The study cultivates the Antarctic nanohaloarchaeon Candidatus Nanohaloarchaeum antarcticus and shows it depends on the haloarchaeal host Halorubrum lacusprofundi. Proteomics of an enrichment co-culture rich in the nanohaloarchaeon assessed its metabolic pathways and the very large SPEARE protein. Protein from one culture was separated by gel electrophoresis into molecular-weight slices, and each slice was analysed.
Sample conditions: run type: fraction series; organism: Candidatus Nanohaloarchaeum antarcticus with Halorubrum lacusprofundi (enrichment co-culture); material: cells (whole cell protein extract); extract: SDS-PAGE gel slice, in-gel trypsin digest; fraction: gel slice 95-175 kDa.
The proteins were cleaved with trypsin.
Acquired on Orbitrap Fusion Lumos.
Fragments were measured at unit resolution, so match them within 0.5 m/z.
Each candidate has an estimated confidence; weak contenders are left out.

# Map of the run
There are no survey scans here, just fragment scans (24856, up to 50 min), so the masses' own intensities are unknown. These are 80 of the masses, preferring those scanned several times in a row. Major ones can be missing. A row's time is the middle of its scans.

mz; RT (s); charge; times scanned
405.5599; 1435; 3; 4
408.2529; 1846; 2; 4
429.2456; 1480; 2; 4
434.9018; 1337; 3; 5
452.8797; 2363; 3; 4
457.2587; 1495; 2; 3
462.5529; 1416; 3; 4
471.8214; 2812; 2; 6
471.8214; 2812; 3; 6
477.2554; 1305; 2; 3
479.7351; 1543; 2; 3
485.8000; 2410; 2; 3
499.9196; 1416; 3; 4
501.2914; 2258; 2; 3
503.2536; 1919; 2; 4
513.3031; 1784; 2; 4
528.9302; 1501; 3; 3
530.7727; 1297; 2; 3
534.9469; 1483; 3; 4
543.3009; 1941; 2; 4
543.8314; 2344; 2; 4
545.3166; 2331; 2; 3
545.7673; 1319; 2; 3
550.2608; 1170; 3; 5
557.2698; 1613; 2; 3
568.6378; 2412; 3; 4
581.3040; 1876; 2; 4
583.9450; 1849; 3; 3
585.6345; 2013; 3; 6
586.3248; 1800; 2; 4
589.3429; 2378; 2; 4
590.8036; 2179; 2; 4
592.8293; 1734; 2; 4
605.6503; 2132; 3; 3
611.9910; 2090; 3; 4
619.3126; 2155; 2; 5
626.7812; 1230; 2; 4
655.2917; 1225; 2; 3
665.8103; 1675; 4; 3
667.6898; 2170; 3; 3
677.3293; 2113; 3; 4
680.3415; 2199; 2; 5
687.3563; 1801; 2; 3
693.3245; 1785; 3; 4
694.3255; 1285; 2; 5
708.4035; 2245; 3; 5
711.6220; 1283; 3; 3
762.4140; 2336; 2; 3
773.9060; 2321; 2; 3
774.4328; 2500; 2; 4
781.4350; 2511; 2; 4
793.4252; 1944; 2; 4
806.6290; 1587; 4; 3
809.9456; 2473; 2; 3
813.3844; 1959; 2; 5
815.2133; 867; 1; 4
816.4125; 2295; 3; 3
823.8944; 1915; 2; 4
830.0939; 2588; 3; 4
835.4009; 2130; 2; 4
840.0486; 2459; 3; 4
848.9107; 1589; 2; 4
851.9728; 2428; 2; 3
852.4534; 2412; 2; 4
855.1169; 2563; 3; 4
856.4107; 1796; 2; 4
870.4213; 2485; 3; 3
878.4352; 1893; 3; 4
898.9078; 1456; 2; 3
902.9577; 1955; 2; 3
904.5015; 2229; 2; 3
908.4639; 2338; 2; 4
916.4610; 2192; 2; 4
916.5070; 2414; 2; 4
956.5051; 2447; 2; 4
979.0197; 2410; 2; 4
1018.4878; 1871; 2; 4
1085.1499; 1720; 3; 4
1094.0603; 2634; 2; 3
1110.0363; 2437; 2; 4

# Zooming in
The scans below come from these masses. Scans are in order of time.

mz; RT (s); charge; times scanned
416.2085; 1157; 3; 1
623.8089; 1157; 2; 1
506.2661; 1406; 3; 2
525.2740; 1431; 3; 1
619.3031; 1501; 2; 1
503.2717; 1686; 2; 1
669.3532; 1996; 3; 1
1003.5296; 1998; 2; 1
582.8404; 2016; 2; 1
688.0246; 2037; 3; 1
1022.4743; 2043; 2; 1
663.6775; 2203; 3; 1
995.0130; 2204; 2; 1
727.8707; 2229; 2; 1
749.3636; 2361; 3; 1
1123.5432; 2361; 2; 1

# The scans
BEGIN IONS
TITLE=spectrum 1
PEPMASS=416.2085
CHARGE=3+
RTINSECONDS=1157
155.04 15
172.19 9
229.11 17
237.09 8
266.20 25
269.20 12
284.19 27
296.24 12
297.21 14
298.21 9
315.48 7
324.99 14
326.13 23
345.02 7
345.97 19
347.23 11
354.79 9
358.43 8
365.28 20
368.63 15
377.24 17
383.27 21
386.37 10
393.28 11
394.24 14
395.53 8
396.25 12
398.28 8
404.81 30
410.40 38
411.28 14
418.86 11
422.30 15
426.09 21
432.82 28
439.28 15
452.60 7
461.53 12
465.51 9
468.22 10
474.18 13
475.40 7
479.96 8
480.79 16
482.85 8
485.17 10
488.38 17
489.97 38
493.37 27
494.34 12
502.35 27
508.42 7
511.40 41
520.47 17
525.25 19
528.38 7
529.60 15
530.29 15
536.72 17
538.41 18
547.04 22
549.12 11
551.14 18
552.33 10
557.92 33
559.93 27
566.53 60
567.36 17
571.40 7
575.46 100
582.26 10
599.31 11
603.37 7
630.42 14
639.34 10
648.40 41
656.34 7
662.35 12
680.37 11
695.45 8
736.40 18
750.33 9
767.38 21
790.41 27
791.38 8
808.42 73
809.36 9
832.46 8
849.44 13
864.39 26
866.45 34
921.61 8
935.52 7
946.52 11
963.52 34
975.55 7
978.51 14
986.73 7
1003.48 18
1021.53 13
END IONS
Peaks accounted for:
b2 155.04
y2-H2O 266.20
b3 269.20
y2 284.19
y5++ 324.99
b4 326.13
b7++ 368.63
y3 383.27
y6++ 404.81
precursor-H2O+++ 410.40
b8++ 432.82
b5 439.28
y7++ 461.53
y8++ 489.97
y4-H2O 493.37
y4 511.40
y9++ 547.04
y10++ 575.46
b6 599.31
y5 648.40
b7 736.40
y6 808.42
y6 isotope 809.36
b8 864.39
y7 921.61
b9 963.52
y8 978.51
Possible sequences:
1) PGNGIC[Carbamidomethyl]HQVHK (prob. 99%)

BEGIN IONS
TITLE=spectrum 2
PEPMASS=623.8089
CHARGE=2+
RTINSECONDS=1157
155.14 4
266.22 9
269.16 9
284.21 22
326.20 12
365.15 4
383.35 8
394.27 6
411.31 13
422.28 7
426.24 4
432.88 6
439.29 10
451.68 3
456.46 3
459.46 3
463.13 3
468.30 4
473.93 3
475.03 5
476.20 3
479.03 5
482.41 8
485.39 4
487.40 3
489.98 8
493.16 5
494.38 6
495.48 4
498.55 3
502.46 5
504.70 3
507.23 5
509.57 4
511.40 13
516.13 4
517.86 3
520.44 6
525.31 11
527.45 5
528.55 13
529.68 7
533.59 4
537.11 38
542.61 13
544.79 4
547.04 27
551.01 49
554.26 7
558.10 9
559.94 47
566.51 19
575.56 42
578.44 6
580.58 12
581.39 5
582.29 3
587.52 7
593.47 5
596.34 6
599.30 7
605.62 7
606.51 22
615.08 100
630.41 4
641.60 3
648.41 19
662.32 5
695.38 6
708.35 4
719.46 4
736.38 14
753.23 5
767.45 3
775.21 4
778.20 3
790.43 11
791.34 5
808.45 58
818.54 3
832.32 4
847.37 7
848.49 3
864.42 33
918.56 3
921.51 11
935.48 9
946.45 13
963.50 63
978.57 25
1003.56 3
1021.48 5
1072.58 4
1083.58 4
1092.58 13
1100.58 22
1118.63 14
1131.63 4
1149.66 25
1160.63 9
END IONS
Same neutral mass as scan 1, in a different charge state and at about the same time. The peaks in common include that scan's y3, y4, y5, y6, y7, y8, y9++ and y10++.
Peaks accounted for:
b2 155.14
y2-H2O 266.22
b3 269.16
y2 284.21
b4 326.20
y3 383.35
a5 411.31
b5-NH3 422.28
b5 439.29
b9++ 482.41
y4-NH3 494.38
y4 511.40
y9++ 547.04
b10++ 551.01
y10++ 575.56
b6 599.30
precursor-H2O++ 615.08
y5-H2O 630.41
y5 648.41
a7 708.35
b7 736.38
y6-H2O 790.43
y6 808.45
b8-NH3 847.37
b8-NH3 isotope 848.49
b8 864.42
y7 921.51
a9 935.48
b9-NH3 946.45
b9 963.50
y8 978.57
a10 1072.58
b10-NH3 1083.58
y9 1092.58
b10 1100.58
y10-H2O 1131.63
y10 1149.66
Possible sequences:
1) PGNGIC[Carbamidomethyl]HQVHK (prob. 99%)

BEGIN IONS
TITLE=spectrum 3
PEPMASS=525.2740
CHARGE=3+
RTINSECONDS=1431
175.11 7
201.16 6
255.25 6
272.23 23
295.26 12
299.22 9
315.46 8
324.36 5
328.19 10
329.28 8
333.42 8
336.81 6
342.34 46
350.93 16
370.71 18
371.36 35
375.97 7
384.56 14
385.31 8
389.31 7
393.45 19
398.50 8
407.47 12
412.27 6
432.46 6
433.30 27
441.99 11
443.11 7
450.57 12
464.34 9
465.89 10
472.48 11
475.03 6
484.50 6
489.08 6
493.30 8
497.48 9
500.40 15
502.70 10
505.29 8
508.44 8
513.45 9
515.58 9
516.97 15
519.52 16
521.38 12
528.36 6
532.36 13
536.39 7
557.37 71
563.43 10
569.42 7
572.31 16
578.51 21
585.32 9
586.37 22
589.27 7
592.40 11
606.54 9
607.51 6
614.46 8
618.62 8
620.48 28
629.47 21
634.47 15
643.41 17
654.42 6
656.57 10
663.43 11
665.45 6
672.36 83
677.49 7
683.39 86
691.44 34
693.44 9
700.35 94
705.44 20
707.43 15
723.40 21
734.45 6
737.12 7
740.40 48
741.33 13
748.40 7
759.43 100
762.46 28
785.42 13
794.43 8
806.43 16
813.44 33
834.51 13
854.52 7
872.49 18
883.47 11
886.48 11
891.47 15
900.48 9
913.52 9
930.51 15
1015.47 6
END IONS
Peaks accounted for:
y1 175.11
y3++ 201.16
y2-NH3 255.25
y2 272.23
y6++ 342.34
a5 493.30
precursor-H2O+++ 519.52
b5 521.38
b12-H2O++ 578.51
y5 586.37
a6 592.40
b6 620.48
y6-H2O 665.45
y6 683.39
b7 691.44
b14++ 700.35
b8 762.46
y7-H2O 794.43
y8 883.47
b9 891.47
Possible sequences:
1) [Carbamidomethyl]-VHGVAVAAEPGQEPR (prob. 55%)
2) VH[Carbamidomethyl]GVAVAAEPGQEPR (prob. 15%)
3) other (prob. 30%)
Localization is not certain.

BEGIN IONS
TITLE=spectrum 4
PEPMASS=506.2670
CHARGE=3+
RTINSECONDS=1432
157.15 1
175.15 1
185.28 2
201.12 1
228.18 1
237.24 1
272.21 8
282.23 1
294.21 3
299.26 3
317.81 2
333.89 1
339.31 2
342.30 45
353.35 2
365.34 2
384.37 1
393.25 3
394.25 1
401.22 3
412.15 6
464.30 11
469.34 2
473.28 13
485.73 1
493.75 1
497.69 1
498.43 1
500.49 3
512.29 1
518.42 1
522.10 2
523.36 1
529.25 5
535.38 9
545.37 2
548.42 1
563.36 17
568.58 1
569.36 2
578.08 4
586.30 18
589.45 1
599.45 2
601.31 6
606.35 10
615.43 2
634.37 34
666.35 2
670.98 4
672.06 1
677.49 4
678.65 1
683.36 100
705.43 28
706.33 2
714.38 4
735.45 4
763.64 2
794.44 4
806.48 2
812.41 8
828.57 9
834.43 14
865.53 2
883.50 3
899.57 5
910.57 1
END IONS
Peaks accounted for:
y2 272.21
b3 294.21
b7++ 317.81
y6++ 342.30
b8++ 353.35
b4 393.25
y3 401.22
b5 464.30
y14+++ 473.28
y4 529.25
a6 535.38
b6 563.36
y5 586.30
a7 606.35
b7 634.37
y6 683.36
b8 705.43
b8 isotope 706.33
y7-H2O 794.44
y7 812.41
b9 834.43
y8 883.50
Possible sequences:
1) VHGVAVAAEPGQEPR (prob. 99%)

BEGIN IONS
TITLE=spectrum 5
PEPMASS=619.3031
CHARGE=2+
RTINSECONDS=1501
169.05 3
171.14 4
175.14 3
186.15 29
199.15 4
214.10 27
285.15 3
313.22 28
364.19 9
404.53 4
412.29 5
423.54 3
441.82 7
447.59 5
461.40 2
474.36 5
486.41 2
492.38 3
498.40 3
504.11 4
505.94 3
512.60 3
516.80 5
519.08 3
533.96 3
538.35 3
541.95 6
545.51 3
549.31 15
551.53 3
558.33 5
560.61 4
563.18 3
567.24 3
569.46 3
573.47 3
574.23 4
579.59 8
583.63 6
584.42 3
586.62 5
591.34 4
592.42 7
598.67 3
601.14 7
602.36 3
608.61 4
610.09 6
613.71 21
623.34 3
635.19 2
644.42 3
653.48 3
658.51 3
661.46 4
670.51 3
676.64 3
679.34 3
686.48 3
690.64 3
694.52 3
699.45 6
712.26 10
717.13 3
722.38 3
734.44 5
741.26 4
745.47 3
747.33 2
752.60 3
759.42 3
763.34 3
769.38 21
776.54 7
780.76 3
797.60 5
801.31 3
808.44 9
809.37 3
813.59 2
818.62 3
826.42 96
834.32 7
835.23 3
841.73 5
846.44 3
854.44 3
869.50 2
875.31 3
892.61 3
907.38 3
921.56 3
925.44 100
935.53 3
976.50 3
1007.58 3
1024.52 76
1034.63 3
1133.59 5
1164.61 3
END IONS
Peaks accounted for:
a2 or y2-H2O 186.15
b2 214.10
a3 285.15
b3 313.22
y3 364.19
b4 412.29
y4 492.38
y5 549.31
y6 712.26
y7 769.38
y8-H2O 808.44
y8 826.42
y9 925.44
y10 1024.52
Possible sequences:
1) NVVVGGYGQC[Carbamidomethyl]GK (prob. 99%)

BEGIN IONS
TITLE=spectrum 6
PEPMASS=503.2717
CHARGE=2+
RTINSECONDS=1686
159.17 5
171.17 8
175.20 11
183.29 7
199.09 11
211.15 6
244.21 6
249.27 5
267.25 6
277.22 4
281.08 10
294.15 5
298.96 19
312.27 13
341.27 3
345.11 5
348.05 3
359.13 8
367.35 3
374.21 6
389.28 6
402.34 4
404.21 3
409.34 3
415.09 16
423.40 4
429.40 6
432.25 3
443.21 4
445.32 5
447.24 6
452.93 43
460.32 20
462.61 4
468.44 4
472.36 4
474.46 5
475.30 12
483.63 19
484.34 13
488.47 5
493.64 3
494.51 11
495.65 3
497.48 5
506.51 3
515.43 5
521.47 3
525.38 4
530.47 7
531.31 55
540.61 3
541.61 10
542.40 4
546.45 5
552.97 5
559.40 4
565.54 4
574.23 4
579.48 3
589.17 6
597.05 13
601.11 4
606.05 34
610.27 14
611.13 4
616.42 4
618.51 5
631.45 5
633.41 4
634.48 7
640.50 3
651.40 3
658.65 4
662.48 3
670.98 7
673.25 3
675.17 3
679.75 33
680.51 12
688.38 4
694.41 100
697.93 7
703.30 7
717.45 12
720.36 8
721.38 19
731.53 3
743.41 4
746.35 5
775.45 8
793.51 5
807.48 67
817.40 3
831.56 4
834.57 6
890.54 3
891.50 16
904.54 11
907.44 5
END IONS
Peaks accounted for:
a2 171.17
y1 175.20
b2 199.09
b3-H2O 294.15
b3 312.27
y3 389.28
y8++ 452.93
y4 460.32
b4 475.30
precursor-H2O++ 494.51
y5 531.31
y6 694.41
y7 807.48
b8 831.56
y8 904.54
Possible sequences:
1) TPLYAAVDR (prob. 99%)

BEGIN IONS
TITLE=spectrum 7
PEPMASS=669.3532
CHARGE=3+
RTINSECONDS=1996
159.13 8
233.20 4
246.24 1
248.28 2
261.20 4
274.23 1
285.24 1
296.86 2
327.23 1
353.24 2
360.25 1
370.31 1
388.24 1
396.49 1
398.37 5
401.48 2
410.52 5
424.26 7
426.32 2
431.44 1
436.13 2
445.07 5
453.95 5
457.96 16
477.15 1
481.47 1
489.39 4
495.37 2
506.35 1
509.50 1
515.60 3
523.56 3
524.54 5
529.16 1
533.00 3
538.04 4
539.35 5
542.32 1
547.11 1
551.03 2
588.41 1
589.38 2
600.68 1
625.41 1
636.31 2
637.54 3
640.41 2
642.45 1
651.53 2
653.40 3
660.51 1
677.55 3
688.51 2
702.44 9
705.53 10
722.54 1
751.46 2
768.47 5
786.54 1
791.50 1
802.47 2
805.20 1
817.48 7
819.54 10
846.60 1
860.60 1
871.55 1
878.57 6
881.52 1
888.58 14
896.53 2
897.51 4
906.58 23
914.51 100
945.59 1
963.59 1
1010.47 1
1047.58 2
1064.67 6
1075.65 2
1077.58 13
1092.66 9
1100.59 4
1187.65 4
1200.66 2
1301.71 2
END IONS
Peaks accounted for:
immonium W 159.13
b5++ 296.86
b3 398.37
b7++ 410.52
b8++ 453.95
y8++ 457.96
y4 489.39
b9-H2O++ 538.04
y9++ 551.03
a6 677.55
y6 702.44
b6 705.53
y7 817.48
b7 819.54
b8-H2O 888.58
y8-NH3 897.51
b8 906.58
y8 914.51
b9-NH3 1075.65
b9 1092.66
y9 1100.59
y10 1187.65
y11 1301.71
Possible sequences:
1) QRLPPLNSWPDNVNLDK (prob. 99%)

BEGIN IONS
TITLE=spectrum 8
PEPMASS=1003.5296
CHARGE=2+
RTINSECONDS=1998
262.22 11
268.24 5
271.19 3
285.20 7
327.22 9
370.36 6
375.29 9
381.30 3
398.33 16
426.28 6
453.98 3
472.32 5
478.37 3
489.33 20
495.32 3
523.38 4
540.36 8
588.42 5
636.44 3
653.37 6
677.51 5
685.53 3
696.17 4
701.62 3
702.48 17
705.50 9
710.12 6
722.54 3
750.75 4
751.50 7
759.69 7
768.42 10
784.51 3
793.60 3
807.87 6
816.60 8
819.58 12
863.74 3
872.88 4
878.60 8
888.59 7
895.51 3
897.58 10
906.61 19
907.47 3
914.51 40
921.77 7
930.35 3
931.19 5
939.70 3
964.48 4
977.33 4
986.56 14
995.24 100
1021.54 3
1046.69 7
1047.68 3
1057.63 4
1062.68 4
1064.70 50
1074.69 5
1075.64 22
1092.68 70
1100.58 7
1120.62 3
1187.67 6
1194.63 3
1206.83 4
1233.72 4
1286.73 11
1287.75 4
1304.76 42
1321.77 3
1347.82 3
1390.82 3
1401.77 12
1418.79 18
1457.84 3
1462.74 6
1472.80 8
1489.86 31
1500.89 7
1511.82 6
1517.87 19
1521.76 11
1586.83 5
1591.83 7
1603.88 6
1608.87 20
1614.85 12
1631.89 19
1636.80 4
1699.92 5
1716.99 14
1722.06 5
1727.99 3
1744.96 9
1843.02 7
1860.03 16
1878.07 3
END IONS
Same neutral mass as scan 7, in a different charge state and at about the same time. Recurring here: scan 7's b7, b8, b9, y4, y6, y8, y9 and y10.
Peaks accounted for:
y2 262.22
b2-NH3 268.24
b2 285.20
a3 370.36
y3 375.29
b3-NH3 381.30
b3 398.33
y4-NH3 472.32
b4-NH3 478.37
y4 489.33
b4 495.32
y5 588.42
a6 677.51
y6 702.48
b6 705.50
b14++ 816.60
b7 819.58
a8 878.60
b8-H2O 888.59
y8-NH3 897.58
b8 906.61
b8 isotope 907.47
y8 914.51
y16++ 939.70
a9 1064.70
b9-H2O 1074.69
b9-NH3 1075.64
b9 1092.68
y9 1100.58
y10 1187.67
b11-H2O 1286.73
b11 1304.76
a12 1390.82
b12-NH3 1401.77
b12 1418.79
a13 1489.86
b13-NH3 1500.89
y13 1511.82
b13 1517.87
y14-NH3 1591.83
a14 1603.88
y14 1608.87
b14-NH3 1614.85
b14 1631.89
a15 1716.99
y15 1722.06
b15-NH3 1727.99
b15 1744.96
b16-NH3 1843.02
b16 1860.03
y16 1878.07
Possible sequences:
1) QRLPPLNSWPDNVNLDK (prob. 98%)

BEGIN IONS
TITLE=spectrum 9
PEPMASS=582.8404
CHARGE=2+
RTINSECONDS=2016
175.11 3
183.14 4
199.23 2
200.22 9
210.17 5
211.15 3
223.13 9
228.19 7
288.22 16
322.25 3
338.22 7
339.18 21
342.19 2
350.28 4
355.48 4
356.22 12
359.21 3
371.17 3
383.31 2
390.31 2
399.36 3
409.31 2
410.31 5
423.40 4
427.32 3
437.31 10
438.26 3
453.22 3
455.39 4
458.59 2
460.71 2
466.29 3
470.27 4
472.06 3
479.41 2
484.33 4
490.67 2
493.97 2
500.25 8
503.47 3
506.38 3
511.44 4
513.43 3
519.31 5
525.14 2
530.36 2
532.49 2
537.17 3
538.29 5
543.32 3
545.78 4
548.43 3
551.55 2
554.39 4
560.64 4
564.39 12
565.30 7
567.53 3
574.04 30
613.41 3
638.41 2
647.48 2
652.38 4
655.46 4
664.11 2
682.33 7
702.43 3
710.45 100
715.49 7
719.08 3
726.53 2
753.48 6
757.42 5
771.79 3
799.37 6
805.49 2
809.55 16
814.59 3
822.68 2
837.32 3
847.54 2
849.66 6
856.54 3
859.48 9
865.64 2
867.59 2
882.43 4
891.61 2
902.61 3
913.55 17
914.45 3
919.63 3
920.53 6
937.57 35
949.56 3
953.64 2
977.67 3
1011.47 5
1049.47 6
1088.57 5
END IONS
Peaks accounted for:
y1 175.11
a2 200.22
b2-H2O 210.17
b2 228.19
y2 288.22
b3-H2O 338.22
b3-NH3 339.18
b3 356.22
a4 427.32
b4-H2O 437.31
y4 500.25
precursor-H2O++ 574.04
y5 613.41
b6-H2O 647.48
y6 710.45
y7 809.55
b8-H2O 859.48
y8-NH3 920.53
y8 937.57
Possible sequences:
1) QVQVPLPDIR (prob. 99%)

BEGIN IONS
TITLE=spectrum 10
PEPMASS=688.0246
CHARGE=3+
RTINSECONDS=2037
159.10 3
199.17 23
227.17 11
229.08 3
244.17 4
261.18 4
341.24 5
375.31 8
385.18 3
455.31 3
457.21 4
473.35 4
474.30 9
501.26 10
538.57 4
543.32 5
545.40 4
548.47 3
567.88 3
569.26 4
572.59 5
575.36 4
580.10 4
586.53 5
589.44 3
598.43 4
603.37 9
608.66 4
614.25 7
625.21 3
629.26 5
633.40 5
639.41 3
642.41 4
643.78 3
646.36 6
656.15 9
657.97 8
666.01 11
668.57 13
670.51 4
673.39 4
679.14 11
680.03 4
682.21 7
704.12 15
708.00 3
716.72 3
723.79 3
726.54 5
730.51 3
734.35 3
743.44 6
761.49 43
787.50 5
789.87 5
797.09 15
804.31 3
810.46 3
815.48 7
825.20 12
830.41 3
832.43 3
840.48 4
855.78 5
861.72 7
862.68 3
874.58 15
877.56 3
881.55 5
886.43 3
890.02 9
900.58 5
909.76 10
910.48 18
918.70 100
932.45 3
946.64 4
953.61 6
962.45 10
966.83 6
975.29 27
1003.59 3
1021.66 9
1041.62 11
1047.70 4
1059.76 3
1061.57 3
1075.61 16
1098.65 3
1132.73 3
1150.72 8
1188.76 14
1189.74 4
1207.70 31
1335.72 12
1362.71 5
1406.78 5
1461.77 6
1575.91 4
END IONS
Peaks accounted for:
immonium W 159.10
a2 199.17
b2 227.17
y2-NH3 244.17
y2 261.18
b4 341.24
y3 375.31
y4 474.30
y5 603.37
y12++ 668.57
y13++ 704.12
b14++ 730.51
y7-H2O 743.44
y7 761.49
y14++ 797.09
y15++ 861.72
y8 874.58
y16++ 890.02
y17-H2O++ 909.76
y17++ 918.70
y18++ 975.29
y9 1021.66
b10 1041.62
y10 1150.72
b11 1188.76
b11 isotope 1189.74
y11 1207.70
y12 1335.72
y13 1406.78
Possible sequences:
1) LLGGEWAKGEFLGTEVNNK (prob. 99%)

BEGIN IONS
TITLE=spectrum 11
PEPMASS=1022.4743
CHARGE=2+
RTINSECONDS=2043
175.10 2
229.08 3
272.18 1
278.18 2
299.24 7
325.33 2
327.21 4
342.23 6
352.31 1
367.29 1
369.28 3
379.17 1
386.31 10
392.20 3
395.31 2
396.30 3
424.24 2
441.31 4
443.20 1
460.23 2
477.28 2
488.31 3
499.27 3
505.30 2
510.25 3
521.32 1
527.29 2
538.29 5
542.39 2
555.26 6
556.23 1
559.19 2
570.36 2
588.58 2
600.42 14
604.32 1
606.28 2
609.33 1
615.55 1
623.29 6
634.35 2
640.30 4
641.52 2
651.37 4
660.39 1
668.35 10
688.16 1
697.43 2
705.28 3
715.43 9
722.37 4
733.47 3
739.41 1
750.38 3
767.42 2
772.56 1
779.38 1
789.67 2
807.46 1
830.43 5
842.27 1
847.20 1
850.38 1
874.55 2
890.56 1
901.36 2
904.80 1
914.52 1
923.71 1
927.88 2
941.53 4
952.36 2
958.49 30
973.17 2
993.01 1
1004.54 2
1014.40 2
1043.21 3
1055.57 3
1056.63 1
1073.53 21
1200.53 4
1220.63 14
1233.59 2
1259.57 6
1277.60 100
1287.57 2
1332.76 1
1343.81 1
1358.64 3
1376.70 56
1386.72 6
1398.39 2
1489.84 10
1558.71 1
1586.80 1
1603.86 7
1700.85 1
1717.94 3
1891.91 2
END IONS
Peaks accounted for:
a2 299.24
b2 327.21
y3-NH3 369.28
y3 386.31
b3 441.31
y4 499.27
b4-NH3 538.29
b4 555.26
b4 isotope 556.23
y5 600.42
a5 640.30
b5-NH3 651.37
b5 668.35
y6 715.43
b6-NH3 750.38
y7 830.43
y8 901.36
y9-NH3 941.53
y9 958.49
y10-H2O 1055.57
y10-H2O isotope 1056.63
y10 1073.53
y11 1220.63
y12-H2O 1259.57
y12 1277.60
y13-H2O 1358.64
y13 1376.70
y14 1489.84
y15 1603.86
y16 1717.94
Possible sequences:
1) YYNNLVGFDGADDTLPNR (prob. 99%)

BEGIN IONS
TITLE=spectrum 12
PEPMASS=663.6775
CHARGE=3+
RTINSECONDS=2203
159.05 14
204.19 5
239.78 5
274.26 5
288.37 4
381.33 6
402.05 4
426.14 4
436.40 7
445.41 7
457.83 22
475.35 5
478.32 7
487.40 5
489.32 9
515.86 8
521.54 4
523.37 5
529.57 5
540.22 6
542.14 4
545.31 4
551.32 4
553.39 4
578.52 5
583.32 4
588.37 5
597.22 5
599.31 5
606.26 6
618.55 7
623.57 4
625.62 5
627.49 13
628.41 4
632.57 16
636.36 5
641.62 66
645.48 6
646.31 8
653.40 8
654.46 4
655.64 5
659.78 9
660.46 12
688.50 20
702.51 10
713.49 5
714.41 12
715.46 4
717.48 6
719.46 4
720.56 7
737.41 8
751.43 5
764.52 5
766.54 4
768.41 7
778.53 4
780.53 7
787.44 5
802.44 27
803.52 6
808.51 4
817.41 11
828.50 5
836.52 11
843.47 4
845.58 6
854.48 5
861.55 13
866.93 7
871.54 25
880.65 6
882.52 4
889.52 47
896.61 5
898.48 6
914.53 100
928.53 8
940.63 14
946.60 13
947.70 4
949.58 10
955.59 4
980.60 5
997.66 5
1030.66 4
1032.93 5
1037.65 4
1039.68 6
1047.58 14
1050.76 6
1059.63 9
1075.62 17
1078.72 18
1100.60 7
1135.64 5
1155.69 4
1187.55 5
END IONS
Against scan 7, this peptide measures about 17.03 Da lighter. Shared peaks include that scan's y4, y6, y7, y8, y8++, y9 and y10. Shifted by that mass, divided by the ion's charge: scan 7's b3 to 381.33, b6 to 688.50, b7 to 802.44, b8 to 889.52, b8++ to 445.41.
Peaks accounted for:
immonium W 159.05
b3 381.33
b8++ 445.41
y8++ 457.83
b4 478.32
y4 489.32
y5 588.37
a6 660.46
b6 688.50
y6 702.51
b7 802.44
b7 isotope 803.52
y7 817.41
y15++ 861.55
b8-H2O 871.54
b8 889.52
y8 914.53
b9 1075.62
y9 1100.60
y10 1187.55
Possible sequences:
1) [Gln->pyro-Glu]-QRLPPLNSWPDNVNLDK (prob. 99%)

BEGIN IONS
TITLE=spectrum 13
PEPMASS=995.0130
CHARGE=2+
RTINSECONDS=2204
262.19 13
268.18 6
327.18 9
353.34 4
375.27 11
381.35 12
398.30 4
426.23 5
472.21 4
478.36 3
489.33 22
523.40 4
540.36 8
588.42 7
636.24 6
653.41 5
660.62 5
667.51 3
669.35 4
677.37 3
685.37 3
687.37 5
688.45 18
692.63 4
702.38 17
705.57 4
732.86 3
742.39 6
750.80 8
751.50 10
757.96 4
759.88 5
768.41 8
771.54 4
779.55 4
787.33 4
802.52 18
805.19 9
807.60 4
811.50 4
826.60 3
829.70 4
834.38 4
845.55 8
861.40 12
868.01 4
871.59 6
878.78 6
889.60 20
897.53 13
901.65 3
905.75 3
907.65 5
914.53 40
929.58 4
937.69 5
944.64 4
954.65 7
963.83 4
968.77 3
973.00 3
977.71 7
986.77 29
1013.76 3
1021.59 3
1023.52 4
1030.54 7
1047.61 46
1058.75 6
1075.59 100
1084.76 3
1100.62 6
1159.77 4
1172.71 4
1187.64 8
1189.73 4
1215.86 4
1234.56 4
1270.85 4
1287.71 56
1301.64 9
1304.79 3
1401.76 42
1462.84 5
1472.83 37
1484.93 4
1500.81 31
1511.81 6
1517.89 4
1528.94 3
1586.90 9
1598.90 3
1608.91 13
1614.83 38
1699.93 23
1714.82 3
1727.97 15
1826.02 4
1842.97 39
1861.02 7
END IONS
The same neutral mass as scan 12, at another charge and at about the same time. Recurring here: that scan's b9, y4, y5, y6, y8, y9, y10 and y15++.
Peaks accounted for:
y2 262.19
b2 268.18
a3 353.34
y3 375.27
b3 381.35
y4-NH3 472.21
b4 478.36
y4 489.33
y5 588.42
y6-NH3 685.37
b6 688.45
y6 702.38
b13++ 750.80
b7 802.52
y14++ 805.19
y15++ 861.40
b8-H2O 871.59
b8 889.60
y8-NH3 897.53
y8 914.53
a9 1047.61
b9 1075.59
y9 1100.62
b10 1172.71
y10 1187.64
b11 1287.71
y11 1301.64
b12 1401.76
a13 1472.83
b13 1500.81
y13 1511.81
a14 1586.90
y14 1608.91
b14 1614.83
a15 1699.93
b15 1727.97
b16-NH3 1826.02
b16 1842.97
y16-NH3 1861.02
Possible sequences:
1) [Gln->pyro-Glu]-QRLPPLNSWPDNVNLDK (prob. 99%)

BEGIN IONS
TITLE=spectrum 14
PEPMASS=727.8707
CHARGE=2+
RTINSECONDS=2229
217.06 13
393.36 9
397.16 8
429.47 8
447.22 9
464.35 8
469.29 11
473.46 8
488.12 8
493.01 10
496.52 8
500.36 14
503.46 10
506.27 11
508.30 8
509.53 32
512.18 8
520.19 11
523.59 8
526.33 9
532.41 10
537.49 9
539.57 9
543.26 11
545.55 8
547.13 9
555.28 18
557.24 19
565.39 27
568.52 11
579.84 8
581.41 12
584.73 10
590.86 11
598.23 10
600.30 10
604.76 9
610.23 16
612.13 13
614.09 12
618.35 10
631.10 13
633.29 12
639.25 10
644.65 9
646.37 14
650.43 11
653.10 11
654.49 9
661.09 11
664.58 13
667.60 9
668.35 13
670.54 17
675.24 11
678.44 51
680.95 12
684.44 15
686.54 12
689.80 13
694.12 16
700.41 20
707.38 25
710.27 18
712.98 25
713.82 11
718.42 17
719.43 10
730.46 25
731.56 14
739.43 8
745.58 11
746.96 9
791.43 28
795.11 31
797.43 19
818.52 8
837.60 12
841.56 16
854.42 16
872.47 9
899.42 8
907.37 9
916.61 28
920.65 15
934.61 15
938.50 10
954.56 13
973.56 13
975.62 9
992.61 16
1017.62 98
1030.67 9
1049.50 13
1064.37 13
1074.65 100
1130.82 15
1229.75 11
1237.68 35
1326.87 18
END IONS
Peaks accounted for:
b2 217.06
y3 393.36
y4 464.35
a5 506.27
y9++ 509.53
y5 565.39
y6 678.44
precursor-H2O++ 718.42
y7 791.43
y8 920.65
y9 1017.62
y10 1074.65
y11 1237.68
Possible sequences:
1) SEYGPEIITAFAR as its M+1 isotope (prob. 99%)

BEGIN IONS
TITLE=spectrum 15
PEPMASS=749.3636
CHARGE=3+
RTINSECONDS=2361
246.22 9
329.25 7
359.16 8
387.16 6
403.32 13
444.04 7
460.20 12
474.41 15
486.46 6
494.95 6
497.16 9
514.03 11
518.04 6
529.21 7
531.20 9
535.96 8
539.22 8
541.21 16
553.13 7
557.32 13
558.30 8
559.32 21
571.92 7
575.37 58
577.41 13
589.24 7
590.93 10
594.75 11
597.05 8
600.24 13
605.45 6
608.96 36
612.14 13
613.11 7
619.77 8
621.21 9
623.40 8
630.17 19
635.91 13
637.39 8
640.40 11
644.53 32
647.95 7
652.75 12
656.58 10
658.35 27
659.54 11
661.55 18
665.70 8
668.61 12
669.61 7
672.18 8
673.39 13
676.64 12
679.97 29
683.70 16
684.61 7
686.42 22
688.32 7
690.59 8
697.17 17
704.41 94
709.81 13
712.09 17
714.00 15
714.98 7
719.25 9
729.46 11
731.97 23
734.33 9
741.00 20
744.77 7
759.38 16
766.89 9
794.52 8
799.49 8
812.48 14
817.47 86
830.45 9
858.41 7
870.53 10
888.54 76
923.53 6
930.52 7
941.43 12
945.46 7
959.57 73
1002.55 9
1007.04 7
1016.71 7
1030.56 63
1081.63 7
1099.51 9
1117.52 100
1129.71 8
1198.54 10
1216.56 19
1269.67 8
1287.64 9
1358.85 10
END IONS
Peaks accounted for:
b4 329.25
y3 403.32
y4 474.41
y5-H2O 557.32
b6 559.32
y5 575.37
b13++ 608.96
b14++ 644.53
b7 658.35
b7 isotope 659.54
b15++ 679.97
y6-H2O 686.42
y6 704.41
b8 759.38
y7-H2O 799.49
b9-H2O 812.48
y7 817.47
b9 830.45
y8-H2O 870.53
y8 888.54
y9 959.57
b11 1002.55
y10 1030.56
b12-H2O 1099.51
b12 1117.52
y11 1129.71
b13-H2O 1198.54
b13 1216.56
b14-H2O 1269.67
b14 1287.64
Possible sequences:
1) TAGVDDVTAGDDVAAALETAVER (prob. 99%)

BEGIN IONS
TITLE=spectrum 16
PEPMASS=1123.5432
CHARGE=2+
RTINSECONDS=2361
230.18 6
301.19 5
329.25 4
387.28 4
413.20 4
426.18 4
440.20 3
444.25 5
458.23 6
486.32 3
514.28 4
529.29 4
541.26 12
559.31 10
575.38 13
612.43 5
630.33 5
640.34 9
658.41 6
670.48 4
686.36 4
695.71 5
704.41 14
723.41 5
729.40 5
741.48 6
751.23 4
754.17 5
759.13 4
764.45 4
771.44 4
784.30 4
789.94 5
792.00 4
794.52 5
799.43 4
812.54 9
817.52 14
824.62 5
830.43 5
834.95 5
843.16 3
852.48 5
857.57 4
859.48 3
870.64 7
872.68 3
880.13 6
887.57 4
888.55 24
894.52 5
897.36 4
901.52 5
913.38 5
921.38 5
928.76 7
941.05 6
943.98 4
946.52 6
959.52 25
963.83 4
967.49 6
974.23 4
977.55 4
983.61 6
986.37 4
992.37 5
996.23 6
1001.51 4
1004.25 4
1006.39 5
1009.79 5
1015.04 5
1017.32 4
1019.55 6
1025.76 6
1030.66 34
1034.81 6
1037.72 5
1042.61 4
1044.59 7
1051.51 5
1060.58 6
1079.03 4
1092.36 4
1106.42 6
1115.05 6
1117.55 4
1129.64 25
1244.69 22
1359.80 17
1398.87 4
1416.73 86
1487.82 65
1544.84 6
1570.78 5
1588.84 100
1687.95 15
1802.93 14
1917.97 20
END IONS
Same neutral mass as scan 15, at another charge and at about the same time. The peaks in common include that scan's b9, b12, y5, y6, y7, y8, y10 and y11.
Peaks accounted for:
b3 230.18
a4 301.19
b4 329.25
b5-H2O 426.18
b5 444.25
b6-H2O 541.26
b6 559.31
y5 575.38
a7 630.33
b7-H2O 640.34
b7 658.41
y6-H2O 686.36
y6 704.41
b8-H2O 741.48
y7-H2O 799.43
b9-H2O 812.54
y7 817.52
b9 830.43
a10 859.48
b10 887.57
y8 888.55
y9 or y19++ 959.52
y10 1030.66
b12 1117.55
y11 1129.64
y12 1244.69
y13 1359.80
y14 1416.73
y15 1487.82
y16-H2O 1570.78
y16 1588.84
y17 1687.95
y18 1802.93
y19 1917.97
Possible sequences:
1) TAGVDDVTAGDDVAAALETAVER (prob. 99%)

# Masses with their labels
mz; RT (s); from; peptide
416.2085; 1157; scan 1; PGNGIC[Carbamidomethyl]HQVHK
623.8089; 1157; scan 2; PGNGIC[Carbamidomethyl]HQVHK
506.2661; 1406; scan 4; VHGVAVAAEPGQEPR
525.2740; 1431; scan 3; [Carbamidomethyl]-VHGVAVAAEPGQEPR (uncertain)
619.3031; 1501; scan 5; NVVVGGYGQC[Carbamidomethyl]GK
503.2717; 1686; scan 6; TPLYAAVDR
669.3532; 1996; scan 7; QRLPPLNSWPDNVNLDK
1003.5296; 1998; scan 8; QRLPPLNSWPDNVNLDK
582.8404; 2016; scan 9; QVQVPLPDIR
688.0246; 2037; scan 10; LLGGEWAKGEFLGTEVNNK
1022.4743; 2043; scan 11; YYNNLVGFDGADDTLPNR
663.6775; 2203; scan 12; [Gln->pyro-Glu]-QRLPPLNSWPDNVNLDK
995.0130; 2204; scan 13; [Gln->pyro-Glu]-QRLPPLNSWPDNVNLDK
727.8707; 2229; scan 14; SEYGPEIITAFAR as its M+1 isotope
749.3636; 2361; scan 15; TAGVDDVTAGDDVAAALETAVER
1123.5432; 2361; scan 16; TAGVDDVTAGDDVAAALETAVER